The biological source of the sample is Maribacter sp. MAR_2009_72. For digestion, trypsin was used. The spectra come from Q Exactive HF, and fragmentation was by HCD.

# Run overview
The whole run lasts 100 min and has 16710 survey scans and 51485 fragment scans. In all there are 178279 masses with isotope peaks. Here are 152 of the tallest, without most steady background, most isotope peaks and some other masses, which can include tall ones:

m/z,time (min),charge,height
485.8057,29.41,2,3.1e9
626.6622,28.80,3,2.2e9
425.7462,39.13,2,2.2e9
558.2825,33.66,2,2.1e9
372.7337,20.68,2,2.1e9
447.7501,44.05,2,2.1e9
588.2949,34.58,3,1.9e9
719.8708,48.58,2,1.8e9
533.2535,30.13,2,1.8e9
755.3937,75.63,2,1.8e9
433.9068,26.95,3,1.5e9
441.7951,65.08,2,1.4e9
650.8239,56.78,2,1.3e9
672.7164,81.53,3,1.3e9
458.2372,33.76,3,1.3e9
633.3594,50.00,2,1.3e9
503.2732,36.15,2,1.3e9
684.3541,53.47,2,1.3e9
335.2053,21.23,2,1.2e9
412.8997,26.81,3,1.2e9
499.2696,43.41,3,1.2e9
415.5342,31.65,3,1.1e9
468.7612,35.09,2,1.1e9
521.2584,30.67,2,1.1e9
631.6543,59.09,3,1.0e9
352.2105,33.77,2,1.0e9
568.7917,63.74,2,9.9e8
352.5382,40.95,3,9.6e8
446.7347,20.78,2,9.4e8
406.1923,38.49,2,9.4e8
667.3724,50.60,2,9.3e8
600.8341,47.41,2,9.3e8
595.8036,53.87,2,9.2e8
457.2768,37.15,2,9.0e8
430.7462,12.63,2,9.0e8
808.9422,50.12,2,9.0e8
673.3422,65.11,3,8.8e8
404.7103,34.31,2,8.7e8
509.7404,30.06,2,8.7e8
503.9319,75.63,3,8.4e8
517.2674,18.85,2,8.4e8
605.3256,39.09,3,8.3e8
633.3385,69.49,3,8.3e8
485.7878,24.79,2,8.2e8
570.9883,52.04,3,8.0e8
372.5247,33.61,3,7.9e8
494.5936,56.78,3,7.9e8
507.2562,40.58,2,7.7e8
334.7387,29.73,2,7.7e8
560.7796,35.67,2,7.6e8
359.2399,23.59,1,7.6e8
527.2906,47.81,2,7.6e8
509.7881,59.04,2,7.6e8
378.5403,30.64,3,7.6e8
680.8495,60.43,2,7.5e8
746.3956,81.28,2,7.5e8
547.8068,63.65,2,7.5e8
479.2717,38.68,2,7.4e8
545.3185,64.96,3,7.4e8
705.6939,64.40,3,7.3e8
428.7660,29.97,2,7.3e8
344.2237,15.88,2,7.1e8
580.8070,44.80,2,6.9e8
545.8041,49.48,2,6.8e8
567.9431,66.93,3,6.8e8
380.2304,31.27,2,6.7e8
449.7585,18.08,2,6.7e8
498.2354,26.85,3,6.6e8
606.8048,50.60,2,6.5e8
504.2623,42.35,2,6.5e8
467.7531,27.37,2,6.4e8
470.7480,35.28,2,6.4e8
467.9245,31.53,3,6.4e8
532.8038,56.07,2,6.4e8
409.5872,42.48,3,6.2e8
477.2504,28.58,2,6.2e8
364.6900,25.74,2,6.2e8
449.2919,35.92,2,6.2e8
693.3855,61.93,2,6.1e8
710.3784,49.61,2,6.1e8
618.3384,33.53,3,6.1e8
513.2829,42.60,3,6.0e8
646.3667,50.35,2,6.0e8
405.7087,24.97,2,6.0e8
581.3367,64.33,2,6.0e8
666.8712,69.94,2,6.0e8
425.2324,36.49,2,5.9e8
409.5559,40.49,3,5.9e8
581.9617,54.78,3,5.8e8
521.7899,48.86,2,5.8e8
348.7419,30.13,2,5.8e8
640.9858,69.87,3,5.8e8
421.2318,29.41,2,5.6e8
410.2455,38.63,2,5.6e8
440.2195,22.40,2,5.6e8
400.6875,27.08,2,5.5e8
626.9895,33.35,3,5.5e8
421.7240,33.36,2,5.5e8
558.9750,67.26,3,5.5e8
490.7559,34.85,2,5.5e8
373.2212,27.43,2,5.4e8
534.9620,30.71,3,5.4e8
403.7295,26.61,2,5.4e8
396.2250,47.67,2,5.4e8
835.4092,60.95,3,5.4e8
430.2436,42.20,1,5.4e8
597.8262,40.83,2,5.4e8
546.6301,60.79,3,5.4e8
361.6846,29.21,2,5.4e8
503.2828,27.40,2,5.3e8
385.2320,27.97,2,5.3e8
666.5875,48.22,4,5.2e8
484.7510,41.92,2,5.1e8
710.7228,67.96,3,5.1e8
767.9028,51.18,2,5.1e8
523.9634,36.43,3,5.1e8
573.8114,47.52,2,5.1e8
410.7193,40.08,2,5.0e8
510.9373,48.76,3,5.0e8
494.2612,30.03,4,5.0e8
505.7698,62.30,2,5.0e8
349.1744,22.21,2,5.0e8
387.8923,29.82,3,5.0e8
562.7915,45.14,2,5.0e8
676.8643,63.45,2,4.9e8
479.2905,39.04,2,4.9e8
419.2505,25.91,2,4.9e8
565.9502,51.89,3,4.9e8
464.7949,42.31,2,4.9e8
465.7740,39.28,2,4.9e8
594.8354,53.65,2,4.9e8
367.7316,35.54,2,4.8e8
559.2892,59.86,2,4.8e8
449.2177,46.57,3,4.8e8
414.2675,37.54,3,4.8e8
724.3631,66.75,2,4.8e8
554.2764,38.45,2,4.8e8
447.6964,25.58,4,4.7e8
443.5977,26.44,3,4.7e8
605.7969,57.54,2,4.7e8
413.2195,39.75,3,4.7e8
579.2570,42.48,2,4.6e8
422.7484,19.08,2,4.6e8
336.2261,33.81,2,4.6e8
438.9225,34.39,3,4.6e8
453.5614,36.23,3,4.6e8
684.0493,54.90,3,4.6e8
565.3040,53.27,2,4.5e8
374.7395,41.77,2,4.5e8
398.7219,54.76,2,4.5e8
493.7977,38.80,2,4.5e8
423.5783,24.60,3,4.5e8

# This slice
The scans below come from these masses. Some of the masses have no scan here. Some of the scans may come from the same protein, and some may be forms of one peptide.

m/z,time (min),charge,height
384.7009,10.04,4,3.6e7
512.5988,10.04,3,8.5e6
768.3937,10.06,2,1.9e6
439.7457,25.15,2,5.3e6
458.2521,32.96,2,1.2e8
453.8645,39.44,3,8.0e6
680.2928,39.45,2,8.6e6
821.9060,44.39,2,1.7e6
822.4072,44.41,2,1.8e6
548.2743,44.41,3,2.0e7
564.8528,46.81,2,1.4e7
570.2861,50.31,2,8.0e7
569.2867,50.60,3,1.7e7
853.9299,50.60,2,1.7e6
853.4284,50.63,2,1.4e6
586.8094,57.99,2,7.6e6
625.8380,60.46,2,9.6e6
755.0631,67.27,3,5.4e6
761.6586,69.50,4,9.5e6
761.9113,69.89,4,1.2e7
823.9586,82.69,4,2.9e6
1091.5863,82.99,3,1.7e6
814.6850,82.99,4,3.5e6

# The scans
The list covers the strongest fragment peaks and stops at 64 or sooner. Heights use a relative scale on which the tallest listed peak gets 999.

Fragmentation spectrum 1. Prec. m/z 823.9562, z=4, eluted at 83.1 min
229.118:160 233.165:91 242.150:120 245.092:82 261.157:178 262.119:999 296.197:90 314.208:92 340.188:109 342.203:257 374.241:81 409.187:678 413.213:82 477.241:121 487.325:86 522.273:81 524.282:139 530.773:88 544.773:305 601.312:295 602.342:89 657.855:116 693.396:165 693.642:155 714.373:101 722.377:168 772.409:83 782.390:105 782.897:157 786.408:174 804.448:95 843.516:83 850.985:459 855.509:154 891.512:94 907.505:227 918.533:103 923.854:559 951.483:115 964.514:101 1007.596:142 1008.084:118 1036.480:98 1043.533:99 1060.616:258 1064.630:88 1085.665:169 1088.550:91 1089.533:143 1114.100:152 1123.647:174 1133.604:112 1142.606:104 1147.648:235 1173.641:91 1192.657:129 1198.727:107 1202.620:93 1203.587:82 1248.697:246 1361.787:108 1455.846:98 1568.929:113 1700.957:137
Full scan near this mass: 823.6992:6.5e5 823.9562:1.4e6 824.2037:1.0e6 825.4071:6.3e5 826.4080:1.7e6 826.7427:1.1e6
Rank 1: FNFLPPSIEPTATGHIIEQIEIIKDILNK via the M+2 peak
Probability: 99%
Matched peaks: 245.09: b2-NH3, 261.16: y2, 262.12: b2, 340.19: internal-IEP, 342.20: internal-DIL, 374.24: y3, 409.19: b3, 487.33: y4, 522.27: b4, 601.31: b5-H2O, 891.51: y24^3, 923.85: y25^3, 1085.67: y9, 1123.65: y20^2, 1455.85: y12, 1568.93: y13

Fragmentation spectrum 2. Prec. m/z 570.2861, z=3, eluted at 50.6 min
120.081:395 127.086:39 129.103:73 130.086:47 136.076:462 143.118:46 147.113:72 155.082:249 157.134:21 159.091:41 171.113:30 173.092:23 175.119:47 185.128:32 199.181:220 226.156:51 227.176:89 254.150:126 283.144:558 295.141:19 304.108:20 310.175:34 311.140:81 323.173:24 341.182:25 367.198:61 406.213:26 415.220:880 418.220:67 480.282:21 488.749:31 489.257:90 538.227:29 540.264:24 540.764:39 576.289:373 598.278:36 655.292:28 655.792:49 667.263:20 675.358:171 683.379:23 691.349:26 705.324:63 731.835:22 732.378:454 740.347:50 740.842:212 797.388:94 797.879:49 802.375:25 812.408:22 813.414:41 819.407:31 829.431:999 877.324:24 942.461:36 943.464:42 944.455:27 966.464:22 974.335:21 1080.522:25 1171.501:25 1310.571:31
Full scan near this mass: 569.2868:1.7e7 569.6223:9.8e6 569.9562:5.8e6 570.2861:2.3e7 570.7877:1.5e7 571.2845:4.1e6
Rank 1: ILAVDDHEMTTLGYK via the M+3 peak
Probability: 95%
Matched peaks: 129.10: y1-H2O, 130.09: y1-NH3, 136.08: immonium Y, 147.11: y1, 199.18: a2, 227.18: b2, 310.18: y2, 367.20: y3, 480.28: y4, 540.26: y9^2, 540.76: y9^2+i, 655.29: y11^2, 655.79: y11^2+i, 731.84: y13-NH3^2, 740.35: y13^2, 740.84: y13^2+i, 813.41: y7, 942.46: y8, 943.46: y8+i

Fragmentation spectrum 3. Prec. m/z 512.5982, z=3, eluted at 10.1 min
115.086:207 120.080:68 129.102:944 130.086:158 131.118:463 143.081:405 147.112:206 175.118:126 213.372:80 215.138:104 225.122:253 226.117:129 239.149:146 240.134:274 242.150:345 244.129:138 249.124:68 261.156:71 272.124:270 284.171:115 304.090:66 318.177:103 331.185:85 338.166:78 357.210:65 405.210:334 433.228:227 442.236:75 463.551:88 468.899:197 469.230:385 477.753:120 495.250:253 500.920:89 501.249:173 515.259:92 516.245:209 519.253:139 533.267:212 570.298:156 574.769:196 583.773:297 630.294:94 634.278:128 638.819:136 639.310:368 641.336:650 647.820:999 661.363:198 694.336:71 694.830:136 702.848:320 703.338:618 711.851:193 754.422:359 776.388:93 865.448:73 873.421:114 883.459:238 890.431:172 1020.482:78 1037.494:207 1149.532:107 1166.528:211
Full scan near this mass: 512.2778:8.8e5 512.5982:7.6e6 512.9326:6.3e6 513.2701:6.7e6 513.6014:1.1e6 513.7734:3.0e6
Rank 1: IQKEFNDKQSGNK
Probability: 99%
Matched peaks: 120.08: immonium F, 129.10: y1-H2O, 130.09: y1-NH3, 147.11: y1, 225.12: b2-NH3, 242.15: b2, 244.13: y2-NH3, 261.16: y2, 318.18: y3, 331.19: y6^2, 405.21: y4, 515.26: y5-H2O, 516.25: y5-NH3, 519.25: y9^2, 533.27: y5, 574.77: y10-H2O^2, 583.77: y10^2, 638.82: y11-H2O^2, 639.31: y11-NH3^2, 647.82: y11^2, 661.36: y6, 702.85: y12-H2O^2, 703.34: y12-NH3^2, 711.85: y12^2, 776.39: y7, 890.43: y8, 1020.48: y9-NH3, 1037.49: y9

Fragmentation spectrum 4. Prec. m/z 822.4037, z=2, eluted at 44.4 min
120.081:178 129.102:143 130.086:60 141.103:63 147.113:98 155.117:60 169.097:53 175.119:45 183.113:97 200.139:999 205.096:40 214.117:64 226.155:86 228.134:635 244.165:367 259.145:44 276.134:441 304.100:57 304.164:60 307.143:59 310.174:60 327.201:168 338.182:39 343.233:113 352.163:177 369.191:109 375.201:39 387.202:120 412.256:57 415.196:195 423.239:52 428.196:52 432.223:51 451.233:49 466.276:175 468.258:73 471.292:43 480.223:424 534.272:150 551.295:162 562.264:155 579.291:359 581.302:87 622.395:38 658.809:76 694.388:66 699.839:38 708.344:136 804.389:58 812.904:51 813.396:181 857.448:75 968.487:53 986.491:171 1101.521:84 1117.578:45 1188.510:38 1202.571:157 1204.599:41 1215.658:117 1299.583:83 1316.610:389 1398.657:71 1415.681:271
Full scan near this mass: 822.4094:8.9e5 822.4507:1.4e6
Rank 1: NIVNTDEYIDRYK via the M+1 peak
Probability: 99%
Matched peaks: 129.10: y1-H2O, 130.09: y1-NH3, 147.11: y1, 200.14: a2, 214.12: internal-VN, 228.13: b2, 310.17: y2, 327.20: b3, 423.24: b4-H2O, 466.28: y3, 581.30: y4, 658.81: y10^2, 694.39: y5, 708.34: y11^2, 812.90: precursor-H2O^2, 813.40: precursor-NH3^2, 857.45: y6, 968.49: y7-H2O, 986.49: y7, 1101.52: y8, 1202.57: y9, 1299.58: y10-NH3, 1316.61: y10, 1398.66: y11-NH3, 1415.68: y11

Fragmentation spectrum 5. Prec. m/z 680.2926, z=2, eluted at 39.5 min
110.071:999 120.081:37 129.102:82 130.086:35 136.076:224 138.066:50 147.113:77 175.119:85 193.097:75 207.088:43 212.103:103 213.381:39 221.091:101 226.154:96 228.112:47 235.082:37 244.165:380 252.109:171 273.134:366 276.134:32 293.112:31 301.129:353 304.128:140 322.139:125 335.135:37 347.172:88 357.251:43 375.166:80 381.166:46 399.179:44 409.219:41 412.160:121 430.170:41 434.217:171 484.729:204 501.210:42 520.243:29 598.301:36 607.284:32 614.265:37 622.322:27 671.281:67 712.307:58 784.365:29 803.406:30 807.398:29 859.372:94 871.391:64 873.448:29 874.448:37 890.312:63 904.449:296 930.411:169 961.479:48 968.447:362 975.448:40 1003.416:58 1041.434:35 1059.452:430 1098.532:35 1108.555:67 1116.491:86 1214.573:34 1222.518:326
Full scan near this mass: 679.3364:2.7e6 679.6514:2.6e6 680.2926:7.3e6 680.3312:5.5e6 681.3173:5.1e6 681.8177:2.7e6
Rank 1: HYEAFYDQMR
Probability: 99%
Matched peaks: 110.07: immonium H, 120.08: immonium F, 136.08: immonium Y, 175.12: y1, 273.13: a2, 293.11: internal-YE, 301.13: b2, 412.16: b3-H2O, 430.17: b3, 434.22: y3, 501.21: b4, 671.28: precursor-H2O^2, 712.31: y5, 859.37: y6, 930.41: y7, 1059.45: y8, 1222.52: y9

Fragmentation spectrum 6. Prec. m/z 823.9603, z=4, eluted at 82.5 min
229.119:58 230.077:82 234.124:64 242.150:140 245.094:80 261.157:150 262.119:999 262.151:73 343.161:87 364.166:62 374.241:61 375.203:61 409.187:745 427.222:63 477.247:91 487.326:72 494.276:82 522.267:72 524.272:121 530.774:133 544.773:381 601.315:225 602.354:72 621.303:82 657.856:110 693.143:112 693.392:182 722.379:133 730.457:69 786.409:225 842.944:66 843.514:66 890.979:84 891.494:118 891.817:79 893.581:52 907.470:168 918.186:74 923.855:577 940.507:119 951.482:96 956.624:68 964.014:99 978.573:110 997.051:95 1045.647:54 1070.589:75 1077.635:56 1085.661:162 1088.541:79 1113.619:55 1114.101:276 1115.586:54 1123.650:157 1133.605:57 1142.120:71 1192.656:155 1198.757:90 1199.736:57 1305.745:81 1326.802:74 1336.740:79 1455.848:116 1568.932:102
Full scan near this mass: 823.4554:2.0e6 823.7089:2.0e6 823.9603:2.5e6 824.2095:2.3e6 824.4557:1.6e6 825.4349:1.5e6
Rank 1: FNFLPPSIEPTATGHIIEQIEIIKDILNK via the M+2 peak
Probability: 99%
Matched peaks: 229.12: internal-DI, 234.12: a2, 242.15: internal-QI, 245.09: b2-NH3, 261.16: y2, 262.12: b2, 374.24: y3, 375.20: internal-NFL, 409.19: b3, 427.22: internal-PSIE, 487.33: y4, 494.28: a4, 522.27: b4, 524.27: internal-PPSIE, 601.32: b5-H2O, 602.35: y5, 730.46: y6, 891.49: y24^3, 923.86: y25^3, 956.62: y8, 1085.66: y9, 1123.65: y20^2, 1198.76: y10, 1326.80: y11, 1336.74: y24^2, 1455.85: y12, 1568.93: y13

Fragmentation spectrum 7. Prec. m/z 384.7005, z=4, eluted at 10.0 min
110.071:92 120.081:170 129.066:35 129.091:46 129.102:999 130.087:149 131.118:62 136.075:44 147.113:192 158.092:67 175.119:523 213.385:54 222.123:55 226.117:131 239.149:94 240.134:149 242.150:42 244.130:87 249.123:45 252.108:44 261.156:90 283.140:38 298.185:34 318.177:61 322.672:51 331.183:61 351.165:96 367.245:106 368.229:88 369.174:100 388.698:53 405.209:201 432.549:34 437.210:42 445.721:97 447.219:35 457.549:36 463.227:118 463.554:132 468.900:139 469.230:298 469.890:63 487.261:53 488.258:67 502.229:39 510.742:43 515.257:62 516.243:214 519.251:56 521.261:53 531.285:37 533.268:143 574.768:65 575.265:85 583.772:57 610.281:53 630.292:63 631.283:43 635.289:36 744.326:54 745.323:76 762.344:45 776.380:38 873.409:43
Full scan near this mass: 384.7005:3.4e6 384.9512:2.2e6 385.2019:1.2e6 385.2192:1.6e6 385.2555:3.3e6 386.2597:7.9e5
The same neutral mass as scan 3, in a different charge state and at about the same time. The peaks in common include scan 3's y2, y3, y4, y5, y6^2, y7, y9^2 and y10^2.
Rank 1: IQKEFNDKQSGNK
Probability: 99%
Matched peaks: 120.08: immonium F, 129.10: y1-H2O, 130.09: y1-NH3, 147.11: y1, 242.15: b2, 244.13: y2-NH3, 261.16: y2, 318.18: y3, 322.67: y6-NH3^2, 331.18: y6^2, 388.70: y7^2, 405.21: y4, 437.21: y8-NH3^2, 445.72: y8^2, 510.74: y9-NH3^2, 515.26: y5-H2O, 516.24: y5-NH3, 519.25: y9^2, 533.27: y5, 574.77: y10-H2O^2, 575.27: y10-NH3^2, 583.77: y10^2, 776.38: y7, 873.41: y8-NH3

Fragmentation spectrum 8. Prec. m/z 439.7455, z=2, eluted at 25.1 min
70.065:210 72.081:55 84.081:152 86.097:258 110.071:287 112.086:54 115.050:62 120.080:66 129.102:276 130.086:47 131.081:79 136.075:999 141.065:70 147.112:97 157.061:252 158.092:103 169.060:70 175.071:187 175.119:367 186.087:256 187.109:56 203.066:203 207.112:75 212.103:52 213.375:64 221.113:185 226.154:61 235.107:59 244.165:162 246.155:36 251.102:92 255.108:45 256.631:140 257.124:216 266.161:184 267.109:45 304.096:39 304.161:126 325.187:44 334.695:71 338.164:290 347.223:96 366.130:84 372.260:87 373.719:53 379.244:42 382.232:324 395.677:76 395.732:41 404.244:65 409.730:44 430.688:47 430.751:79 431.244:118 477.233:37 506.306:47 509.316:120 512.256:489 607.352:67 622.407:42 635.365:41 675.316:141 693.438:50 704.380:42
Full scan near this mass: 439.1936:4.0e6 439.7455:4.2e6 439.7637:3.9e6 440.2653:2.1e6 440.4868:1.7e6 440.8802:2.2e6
Rank 1: DRTFLAR
Probability: 85%
Matched peaks: 86.10: immonium L/I, 112.09: immonium R-NH3, 120.08: immonium F, 158.09: y1-NH3, 175.12: y1, 246.16: y2, 255.11: b2-NH3, 373.72: y6-NH3^2, 382.23: y6^2, 506.31: y4, 607.35: y5

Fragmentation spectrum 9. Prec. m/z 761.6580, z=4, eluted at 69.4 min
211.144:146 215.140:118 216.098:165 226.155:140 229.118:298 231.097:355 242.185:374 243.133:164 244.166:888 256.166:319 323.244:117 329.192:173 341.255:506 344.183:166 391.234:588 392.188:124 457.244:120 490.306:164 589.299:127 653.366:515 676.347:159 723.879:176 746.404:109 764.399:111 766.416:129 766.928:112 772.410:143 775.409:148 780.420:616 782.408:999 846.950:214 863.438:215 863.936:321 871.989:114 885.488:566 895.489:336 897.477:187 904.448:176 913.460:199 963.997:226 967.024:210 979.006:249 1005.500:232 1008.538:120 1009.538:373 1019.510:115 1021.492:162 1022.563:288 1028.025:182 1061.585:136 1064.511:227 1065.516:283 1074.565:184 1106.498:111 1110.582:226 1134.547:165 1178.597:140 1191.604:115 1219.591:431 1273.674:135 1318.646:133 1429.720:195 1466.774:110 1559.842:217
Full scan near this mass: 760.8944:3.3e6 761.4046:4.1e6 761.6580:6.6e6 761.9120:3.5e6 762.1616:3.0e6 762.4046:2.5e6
Rank 1: IKVPSNWELQGHGIPIYTNIEYVFPK via the M+1 peak
Probability: 99%
Matched peaks: 211.14: b4-NH3^2, 215.14: internal-EL-CO, 216.10: internal-TN, 226.16: y2-H2O, 242.19: b2, 243.13: internal-EL, 244.17: y2, 323.24: b3-H2O, 341.26: b3, 391.23: y3, 490.31: y4, 589.30: internal-PIYTN, 653.37: y5, 676.35: y23^4, 723.88: b13^2, 764.40: y6-H2O, 780.42: b14^2, 782.41: y6, 885.49: b16^2, 895.49: y7, 967.02: b17^2, 1008.54: b18-H2O^2, 1009.54: y8, 1074.57: b19^2, 1110.58: y9, 1429.72: b13-NH3, 1559.84: b14

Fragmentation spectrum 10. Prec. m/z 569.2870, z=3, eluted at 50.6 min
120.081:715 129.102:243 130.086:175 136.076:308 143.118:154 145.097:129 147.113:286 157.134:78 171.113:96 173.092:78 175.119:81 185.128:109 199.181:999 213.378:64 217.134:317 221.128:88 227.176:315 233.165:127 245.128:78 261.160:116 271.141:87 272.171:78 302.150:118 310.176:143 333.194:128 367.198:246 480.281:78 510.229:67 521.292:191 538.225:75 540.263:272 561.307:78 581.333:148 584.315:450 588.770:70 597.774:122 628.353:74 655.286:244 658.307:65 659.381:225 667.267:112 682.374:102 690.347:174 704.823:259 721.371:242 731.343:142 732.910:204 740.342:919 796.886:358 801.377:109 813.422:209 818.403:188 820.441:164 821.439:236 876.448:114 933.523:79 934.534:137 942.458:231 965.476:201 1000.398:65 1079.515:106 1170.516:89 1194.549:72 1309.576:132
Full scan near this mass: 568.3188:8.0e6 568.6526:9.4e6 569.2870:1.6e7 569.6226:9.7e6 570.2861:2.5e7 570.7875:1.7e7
Rank 1: ILAVDDHEMTTLGYK
Probability: 99%
Matched peaks: 129.10: y1-H2O, 130.09: y1-NH3, 136.08: immonium Y, 143.12: internal-AV-CO, 147.11: y1, 157.13: internal-LA-CO, 171.11: internal-AV, 185.13: internal-LA, 199.18: a2, 227.18: b2, 310.18: y2, 367.20: y3, 480.28: y4, 540.26: y9^2, 581.33: y5, 588.77: y10-H2O^2, 597.77: y10^2, 655.29: y11^2, 682.37: y6, 704.82: y12^2, 731.34: y13-H2O^2, 740.34: y13^2, 796.89: y14^2, 813.42: y7, 942.46: y8, 1079.52: y9, 1194.55: y10, 1309.58: y11
Another precursor seems to contribute: AAPFGVNLIVHPTNPR (3+, m/z 568.32): 175.12: y1, 272.17: y2, 584.32: y5, 721.37: y6, 820.44: y7, 933.52: y8

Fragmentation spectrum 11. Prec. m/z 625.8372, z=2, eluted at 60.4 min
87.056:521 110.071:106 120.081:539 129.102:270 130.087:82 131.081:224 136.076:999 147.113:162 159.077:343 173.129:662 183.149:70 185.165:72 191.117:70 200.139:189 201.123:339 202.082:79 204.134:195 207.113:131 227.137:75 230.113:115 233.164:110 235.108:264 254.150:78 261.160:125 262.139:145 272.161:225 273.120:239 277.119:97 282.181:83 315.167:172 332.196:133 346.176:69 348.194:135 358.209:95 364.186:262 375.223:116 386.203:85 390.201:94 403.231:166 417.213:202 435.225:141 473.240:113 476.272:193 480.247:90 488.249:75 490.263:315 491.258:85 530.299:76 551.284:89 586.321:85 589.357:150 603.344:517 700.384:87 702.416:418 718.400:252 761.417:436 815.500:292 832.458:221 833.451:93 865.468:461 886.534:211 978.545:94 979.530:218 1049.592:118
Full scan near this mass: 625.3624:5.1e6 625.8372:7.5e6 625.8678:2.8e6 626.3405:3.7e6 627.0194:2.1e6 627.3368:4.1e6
Rank 1: ASNLFEITIDK
Probability: 99%
Matched peaks: 87.06: immonium N, 120.08: immonium F, 129.10: y1-H2O, 130.09: y1-NH3, 131.08: a2, 147.11: y1, 159.08: b2, 262.14: y2, 273.12: b3, 315.17: internal-SNL, 358.21: a4, 375.22: y3, 386.20: b4, 390.20: internal-LFE, 476.27: y4, 589.36: y5, 700.38: y6-H2O, 718.40: y6, 865.47: y7, 978.55: y8
Another precursor seems to contribute: SLYALVLSAQGK (2+, m/z 625.36): 201.12: b2, 204.13: y2, 332.20: y3, 364.19: b3, 403.23: y4, 435.23: b4, 490.26: y5, 603.34: y6, 702.42: y7, 815.50: y8, 886.53: y9

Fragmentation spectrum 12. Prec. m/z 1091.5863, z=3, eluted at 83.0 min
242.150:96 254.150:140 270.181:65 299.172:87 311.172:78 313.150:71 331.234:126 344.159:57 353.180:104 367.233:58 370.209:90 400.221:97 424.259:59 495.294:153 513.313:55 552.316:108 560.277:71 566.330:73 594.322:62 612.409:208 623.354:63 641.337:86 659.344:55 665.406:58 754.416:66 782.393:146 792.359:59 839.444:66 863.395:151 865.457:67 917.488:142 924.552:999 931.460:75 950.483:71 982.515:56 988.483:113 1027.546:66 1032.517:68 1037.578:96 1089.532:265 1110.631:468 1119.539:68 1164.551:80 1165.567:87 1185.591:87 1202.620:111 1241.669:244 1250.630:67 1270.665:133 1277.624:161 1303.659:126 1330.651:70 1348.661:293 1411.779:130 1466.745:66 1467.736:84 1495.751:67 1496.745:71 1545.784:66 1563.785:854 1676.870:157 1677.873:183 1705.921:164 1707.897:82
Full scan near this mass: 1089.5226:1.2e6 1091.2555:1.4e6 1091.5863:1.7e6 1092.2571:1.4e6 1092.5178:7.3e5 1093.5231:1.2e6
Rank 1: VLGMEFDAPFGIAP(ox)VGLQGLMWPNTPAILAK via the M+3 peak
Probability: 50%
Runners-up: VLGMEFDAPFGIAPVGLQGLM(ox)WPNTPAILAK via the M+3 peak, probability 35%
The fragments leave the site open.
Matched peaks under the best match: 242.15: internal-GIA, 270.18: b3, 299.17: internal-GLQ, 313.15: internal-PNT, 331.23: y3, 594.32: internal-PNTPAI, 612.41: y6, 792.36: b7, 863.40: b8, 924.55: y9, 1110.63: y10, 1241.67: y11, 1277.62: b12, 1330.65: b13-H2O, 1348.66: b13, 1411.78: y13

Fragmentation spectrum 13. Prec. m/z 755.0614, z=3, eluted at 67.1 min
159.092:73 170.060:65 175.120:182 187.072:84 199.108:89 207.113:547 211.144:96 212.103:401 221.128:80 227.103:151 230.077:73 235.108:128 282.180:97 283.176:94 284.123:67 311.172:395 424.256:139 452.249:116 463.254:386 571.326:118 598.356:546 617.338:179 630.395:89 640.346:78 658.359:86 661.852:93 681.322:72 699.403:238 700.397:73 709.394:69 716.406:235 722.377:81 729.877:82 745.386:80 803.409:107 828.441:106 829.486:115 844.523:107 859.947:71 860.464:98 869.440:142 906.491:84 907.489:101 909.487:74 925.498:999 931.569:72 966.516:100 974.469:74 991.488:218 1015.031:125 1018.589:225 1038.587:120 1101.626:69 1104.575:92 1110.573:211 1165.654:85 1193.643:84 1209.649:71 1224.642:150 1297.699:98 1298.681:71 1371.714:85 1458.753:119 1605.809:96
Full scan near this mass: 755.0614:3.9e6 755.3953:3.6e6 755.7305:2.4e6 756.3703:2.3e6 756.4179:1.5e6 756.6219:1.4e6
Rank 1: AYPNVLFSFGELPETPPEKK
Probability: 99%
Matched peaks: 187.07: internal-GE, 199.11: internal-TP, 207.11: a2, 211.14: internal-LP, 212.10: internal-PN, 227.10: internal-PE, 235.11: b2, 311.17: internal-PNV, 424.26: internal-PNVL, 452.25: internal-PPEK, 463.25: y8^2, 571.33: internal-PNVLF, 598.36: y5, 640.35: b6-H2O, 658.36: b6, 699.40: y6, 729.88: y13^2, 803.41: y14^2, 828.44: y7, 859.95: y15^2, 907.49: y8-H2O, 909.49: y16^2, 925.50: y8, 966.52: y17^2, 1015.03: y18^2, 1038.59: y9, 1224.64: y11, 1371.71: y12, 1458.75: y13, 1605.81: y14
Another precursor seems to contribute: GGDIM(ox)SSTIATLLGR (2+, m/z 754.39): 175.12: y1, 230.08: b3, 630.40: y6, 844.52: y8, 1018.59: y10

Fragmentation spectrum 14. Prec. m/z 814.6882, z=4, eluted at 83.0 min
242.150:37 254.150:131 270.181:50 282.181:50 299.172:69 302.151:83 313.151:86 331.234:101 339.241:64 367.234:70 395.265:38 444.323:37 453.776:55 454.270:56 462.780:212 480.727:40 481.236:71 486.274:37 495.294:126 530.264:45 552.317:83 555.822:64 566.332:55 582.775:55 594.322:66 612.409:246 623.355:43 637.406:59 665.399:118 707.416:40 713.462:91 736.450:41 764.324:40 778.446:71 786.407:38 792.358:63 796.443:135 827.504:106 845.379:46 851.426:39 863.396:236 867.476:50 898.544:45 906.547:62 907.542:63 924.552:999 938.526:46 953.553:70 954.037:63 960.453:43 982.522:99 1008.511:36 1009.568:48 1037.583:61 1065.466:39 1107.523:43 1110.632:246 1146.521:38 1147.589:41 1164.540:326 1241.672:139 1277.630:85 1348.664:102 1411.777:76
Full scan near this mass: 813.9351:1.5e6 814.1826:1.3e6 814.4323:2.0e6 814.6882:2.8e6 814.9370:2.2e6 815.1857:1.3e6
Rank 1: VLGMEFDAPFGIAPVGLQGLMWPNTPAILAK via the M+2 peak
Probability: 98%
Matched peaks: 242.15: internal-LQ, 254.15: internal-PVG, 270.18: b3, 282.18: internal-IAP, 299.17: internal-GLQ, 302.15: internal-LGM, 313.15: internal-PNT, 331.23: y3, 367.23: internal-PVGL, 395.27: internal-PAIL, 444.32: y4, 453.78: y9-H2O^2, 454.27: y9-NH3^2, 462.78: y9^2, 486.27: internal-PFGIA, 495.29: internal-PVGLQ, 530.26: b5, 552.32: internal-PVGLQG, 555.82: y10^2, 594.32: internal-PNTPAI, 612.41: y6, 713.46: y7, 792.36: b7, 827.50: y8, 845.38: b8-H2O, 863.40: b8, 906.55: y9-H2O, 924.55: y9, 960.45: b9, 1107.52: b10, 1110.63: y10, 1146.52: b11-H2O, 1164.54: b11, 1241.67: y11, 1277.63: b12, 1348.66: b13, 1411.78: y13

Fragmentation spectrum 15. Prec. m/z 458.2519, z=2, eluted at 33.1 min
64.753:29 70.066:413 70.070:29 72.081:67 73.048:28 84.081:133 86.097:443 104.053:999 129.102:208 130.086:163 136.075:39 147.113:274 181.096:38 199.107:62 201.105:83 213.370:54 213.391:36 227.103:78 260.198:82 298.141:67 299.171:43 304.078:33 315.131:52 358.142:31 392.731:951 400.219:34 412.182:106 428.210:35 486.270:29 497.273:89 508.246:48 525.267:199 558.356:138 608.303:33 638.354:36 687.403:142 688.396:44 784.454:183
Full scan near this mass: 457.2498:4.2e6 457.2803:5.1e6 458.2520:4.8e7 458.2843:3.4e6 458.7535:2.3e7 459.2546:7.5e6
Rank 1: MPEANIIK
Probability: 98%
Matched peaks: 70.07: immonium P, 84.08: immonium K-NH3, 86.10: immonium L/I, 104.05: immonium M, 129.10: y1-H2O, 130.09: y1-NH3, 147.11: y1, 199.11: internal-PE-CO, 201.11: a2, 227.10: internal-PE, 260.20: y2, 298.14: internal-PEA, 299.17: internal-ANI, 315.13: internal-EAN, 358.14: b3, 392.73: y7^2, 412.18: internal-PEAN, 525.27: internal-PEANI, 558.36: y5, 638.35: internal-PEANII, 687.40: y6, 784.45: y7

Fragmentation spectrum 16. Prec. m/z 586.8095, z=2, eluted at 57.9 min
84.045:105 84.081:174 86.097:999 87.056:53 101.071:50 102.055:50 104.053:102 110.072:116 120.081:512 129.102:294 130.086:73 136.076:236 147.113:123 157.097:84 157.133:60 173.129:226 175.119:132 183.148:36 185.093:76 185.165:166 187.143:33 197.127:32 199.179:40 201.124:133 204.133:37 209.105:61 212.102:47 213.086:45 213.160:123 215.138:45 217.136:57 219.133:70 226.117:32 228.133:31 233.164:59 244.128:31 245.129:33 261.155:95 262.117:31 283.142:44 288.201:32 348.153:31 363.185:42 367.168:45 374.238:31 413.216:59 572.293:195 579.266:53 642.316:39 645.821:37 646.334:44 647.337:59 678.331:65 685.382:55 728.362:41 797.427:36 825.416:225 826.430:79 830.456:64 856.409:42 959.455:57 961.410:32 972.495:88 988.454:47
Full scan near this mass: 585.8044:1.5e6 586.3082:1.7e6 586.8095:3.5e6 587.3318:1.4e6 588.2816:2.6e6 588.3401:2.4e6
Rank 1: SIFPNYLYR
Probability: 95%
Matched peaks: 86.10: immonium L/I, 87.06: immonium N, 120.08: immonium F, 136.08: immonium Y, 173.13: a2, 175.12: y1, 201.12: b2, 212.10: internal-PN, 245.13: internal-FP, 413.22: y6^2, 825.42: y6, 972.50: y7

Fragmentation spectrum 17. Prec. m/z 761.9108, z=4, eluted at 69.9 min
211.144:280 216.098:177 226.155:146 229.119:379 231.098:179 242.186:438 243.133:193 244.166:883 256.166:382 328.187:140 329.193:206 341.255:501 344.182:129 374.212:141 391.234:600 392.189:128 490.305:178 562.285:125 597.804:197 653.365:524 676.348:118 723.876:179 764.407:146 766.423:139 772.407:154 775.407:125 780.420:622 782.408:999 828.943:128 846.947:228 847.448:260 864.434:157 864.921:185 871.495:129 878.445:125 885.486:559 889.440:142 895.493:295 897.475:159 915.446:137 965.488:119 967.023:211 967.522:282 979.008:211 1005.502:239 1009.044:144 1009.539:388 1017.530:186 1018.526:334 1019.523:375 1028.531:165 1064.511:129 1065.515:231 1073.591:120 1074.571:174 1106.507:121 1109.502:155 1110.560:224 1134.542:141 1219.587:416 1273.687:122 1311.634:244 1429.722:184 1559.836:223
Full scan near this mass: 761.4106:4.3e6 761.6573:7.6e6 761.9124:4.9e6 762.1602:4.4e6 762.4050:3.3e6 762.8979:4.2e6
Rank 1: IKVPSNWELQGHGIPIYTNIEYVFPK via the M+2 peak
Probability: 99%
Matched peaks: 211.14: b4-NH3^2, 216.10: internal-TN, 226.16: y2-H2O, 242.19: b2, 243.13: internal-EL, 244.17: y2, 341.26: b3, 374.21: y3-NH3, 391.23: y3, 490.31: y4, 653.37: y5, 676.35: y23^4, 723.88: b13^2, 764.41: y6-H2O, 780.42: b14^2, 782.41: y6, 828.94: b15^2, 885.49: b16^2, 895.49: y7, 967.02: b17^2, 967.52: b17^2+i, 1009.04: b18-NH3^2, 1009.54: y8, 1017.53: b18^2, 1074.57: b19^2, 1429.72: b13-NH3, 1559.84: b14

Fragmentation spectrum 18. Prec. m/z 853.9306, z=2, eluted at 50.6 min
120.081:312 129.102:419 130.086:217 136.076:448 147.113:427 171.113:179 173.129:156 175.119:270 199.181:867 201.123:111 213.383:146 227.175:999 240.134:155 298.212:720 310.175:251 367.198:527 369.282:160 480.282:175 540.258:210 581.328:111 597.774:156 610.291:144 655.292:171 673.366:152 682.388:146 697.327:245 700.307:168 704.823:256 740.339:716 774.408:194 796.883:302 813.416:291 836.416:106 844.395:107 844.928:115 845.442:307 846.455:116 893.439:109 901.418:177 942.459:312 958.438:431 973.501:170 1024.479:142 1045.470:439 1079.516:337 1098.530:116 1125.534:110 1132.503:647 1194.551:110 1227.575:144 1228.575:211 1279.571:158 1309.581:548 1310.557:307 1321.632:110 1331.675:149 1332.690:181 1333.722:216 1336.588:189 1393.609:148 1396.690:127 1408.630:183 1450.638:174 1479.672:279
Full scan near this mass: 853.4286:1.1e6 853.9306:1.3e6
Rank 1: ILAVDDHEMTTLGYK via the M+1 peak
Probability: 99%
Matched peaks: 129.10: y1-H2O, 130.09: y1-NH3, 136.08: immonium Y, 147.11: y1, 171.11: internal-AV, 199.18: a2, 227.18: b2, 298.21: b3, 310.18: y2, 367.20: y3, 480.28: y4, 540.26: y9^2, 581.33: y5, 597.77: y10^2, 655.29: y11^2, 682.39: y6, 704.82: y12^2, 740.34: y13^2, 796.88: y14^2, 813.42: y7, 844.93: precursor-NH3^2, 893.44: b8, 942.46: y8, 1024.48: b9, 1079.52: y9, 1125.53: b10, 1194.55: y10, 1309.58: y11, 1321.63: b12-H2O, 1396.69: b13, 1408.63: y12, 1479.67: y13

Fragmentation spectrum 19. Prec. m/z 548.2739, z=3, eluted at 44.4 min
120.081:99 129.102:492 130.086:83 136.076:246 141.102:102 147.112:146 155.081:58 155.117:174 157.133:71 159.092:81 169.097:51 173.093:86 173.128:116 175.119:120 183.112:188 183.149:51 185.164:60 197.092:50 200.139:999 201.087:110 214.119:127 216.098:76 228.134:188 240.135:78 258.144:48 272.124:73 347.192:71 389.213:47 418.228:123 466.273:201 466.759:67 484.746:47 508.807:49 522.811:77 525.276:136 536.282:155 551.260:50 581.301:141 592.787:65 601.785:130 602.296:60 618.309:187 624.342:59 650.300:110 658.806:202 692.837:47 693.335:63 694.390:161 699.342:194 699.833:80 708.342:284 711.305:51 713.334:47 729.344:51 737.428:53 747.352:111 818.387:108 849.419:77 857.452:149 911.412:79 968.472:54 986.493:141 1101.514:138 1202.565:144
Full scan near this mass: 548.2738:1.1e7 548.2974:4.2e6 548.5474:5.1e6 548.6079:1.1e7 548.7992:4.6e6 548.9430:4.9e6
Rank 1: NIVNTDEYIDRYK
Probability: 99%
Matched peaks: 129.10: y1-H2O, 130.09: y1-NH3, 136.08: immonium Y, 147.11: y1, 200.14: a2, 214.12: internal-VN, 216.10: internal-NT, 228.13: b2, 466.27: y3, 484.75: y7-H2O^2, 551.26: y8^2, 581.30: y4, 592.79: y9-H2O^2, 601.79: y9^2, 650.30: y10-NH3^2, 658.81: y10^2, 694.39: y5, 699.34: y11-H2O^2, 699.83: y11-NH3^2, 708.34: y11^2, 857.45: y6, 968.47: y7-H2O, 986.49: y7, 1101.51: y8, 1202.57: y9

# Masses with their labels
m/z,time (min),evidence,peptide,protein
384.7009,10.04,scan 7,IQKEFNDKQSGNK,-
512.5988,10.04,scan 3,IQKEFNDKQSGNK,-
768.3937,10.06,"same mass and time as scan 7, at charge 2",IQKEFNDKQSGNK,-
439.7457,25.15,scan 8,DRTFLAR,-
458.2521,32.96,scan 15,MPEANIIK,-
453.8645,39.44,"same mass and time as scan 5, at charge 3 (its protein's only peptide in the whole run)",HYEAFYDQMR,Tetratricopeptide repeat-containing protein (A0ABY0UVJ9) (rests on one peptide)
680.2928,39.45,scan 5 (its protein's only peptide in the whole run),HYEAFYDQMR,Tetratricopeptide repeat-containing protein (A0ABY0UVJ9) (rests on one peptide)
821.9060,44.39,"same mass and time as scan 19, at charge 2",NIVNTDEYIDRYK,-
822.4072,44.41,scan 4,NIVNTDEYIDRYK via the M+1 peak,-
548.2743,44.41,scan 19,NIVNTDEYIDRYK,-
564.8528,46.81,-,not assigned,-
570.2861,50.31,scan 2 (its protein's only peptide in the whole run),ILAVDDHEMTTLGYK via the M+3 peak,Histidine kinase (A0A223VA28) (rests on one peptide)
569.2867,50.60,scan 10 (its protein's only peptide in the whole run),ILAVDDHEMTTLGYK,Histidine kinase (A0A223VA28) (rests on one peptide)
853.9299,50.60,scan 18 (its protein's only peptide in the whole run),ILAVDDHEMTTLGYK via the M+1 peak,Histidine kinase (A0A223VA28) (rests on one peptide)
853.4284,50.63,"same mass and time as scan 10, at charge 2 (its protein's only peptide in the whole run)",ILAVDDHEMTTLGYK,Histidine kinase (A0A223VA28) (rests on one peptide)
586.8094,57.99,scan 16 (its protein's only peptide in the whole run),SIFPNYLYR,DnaJ domain-containing protein (A0ABY0UCG5) (rests on one peptide)
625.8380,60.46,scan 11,ASNLFEITIDK,-
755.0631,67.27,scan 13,AYPNVLFSFGELPETPPEKK,-
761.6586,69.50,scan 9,IKVPSNWELQGHGIPIYTNIEYVFPK via the M+1 peak,-
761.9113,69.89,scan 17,IKVPSNWELQGHGIPIYTNIEYVFPK via the M+2 peak,-
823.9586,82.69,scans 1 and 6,FNFLPPSIEPTATGHIIEQIEIIKDILNK via the M+2 peak,-
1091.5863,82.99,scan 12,VLGMEFDAPFGIAP(ox)VGLQGLMWPNTPAILAK via the M+3 peak (site uncertain),-
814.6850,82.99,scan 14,VLGMEFDAPFGIAPVGLQGLMWPNTPAILAK via the M+2 peak,-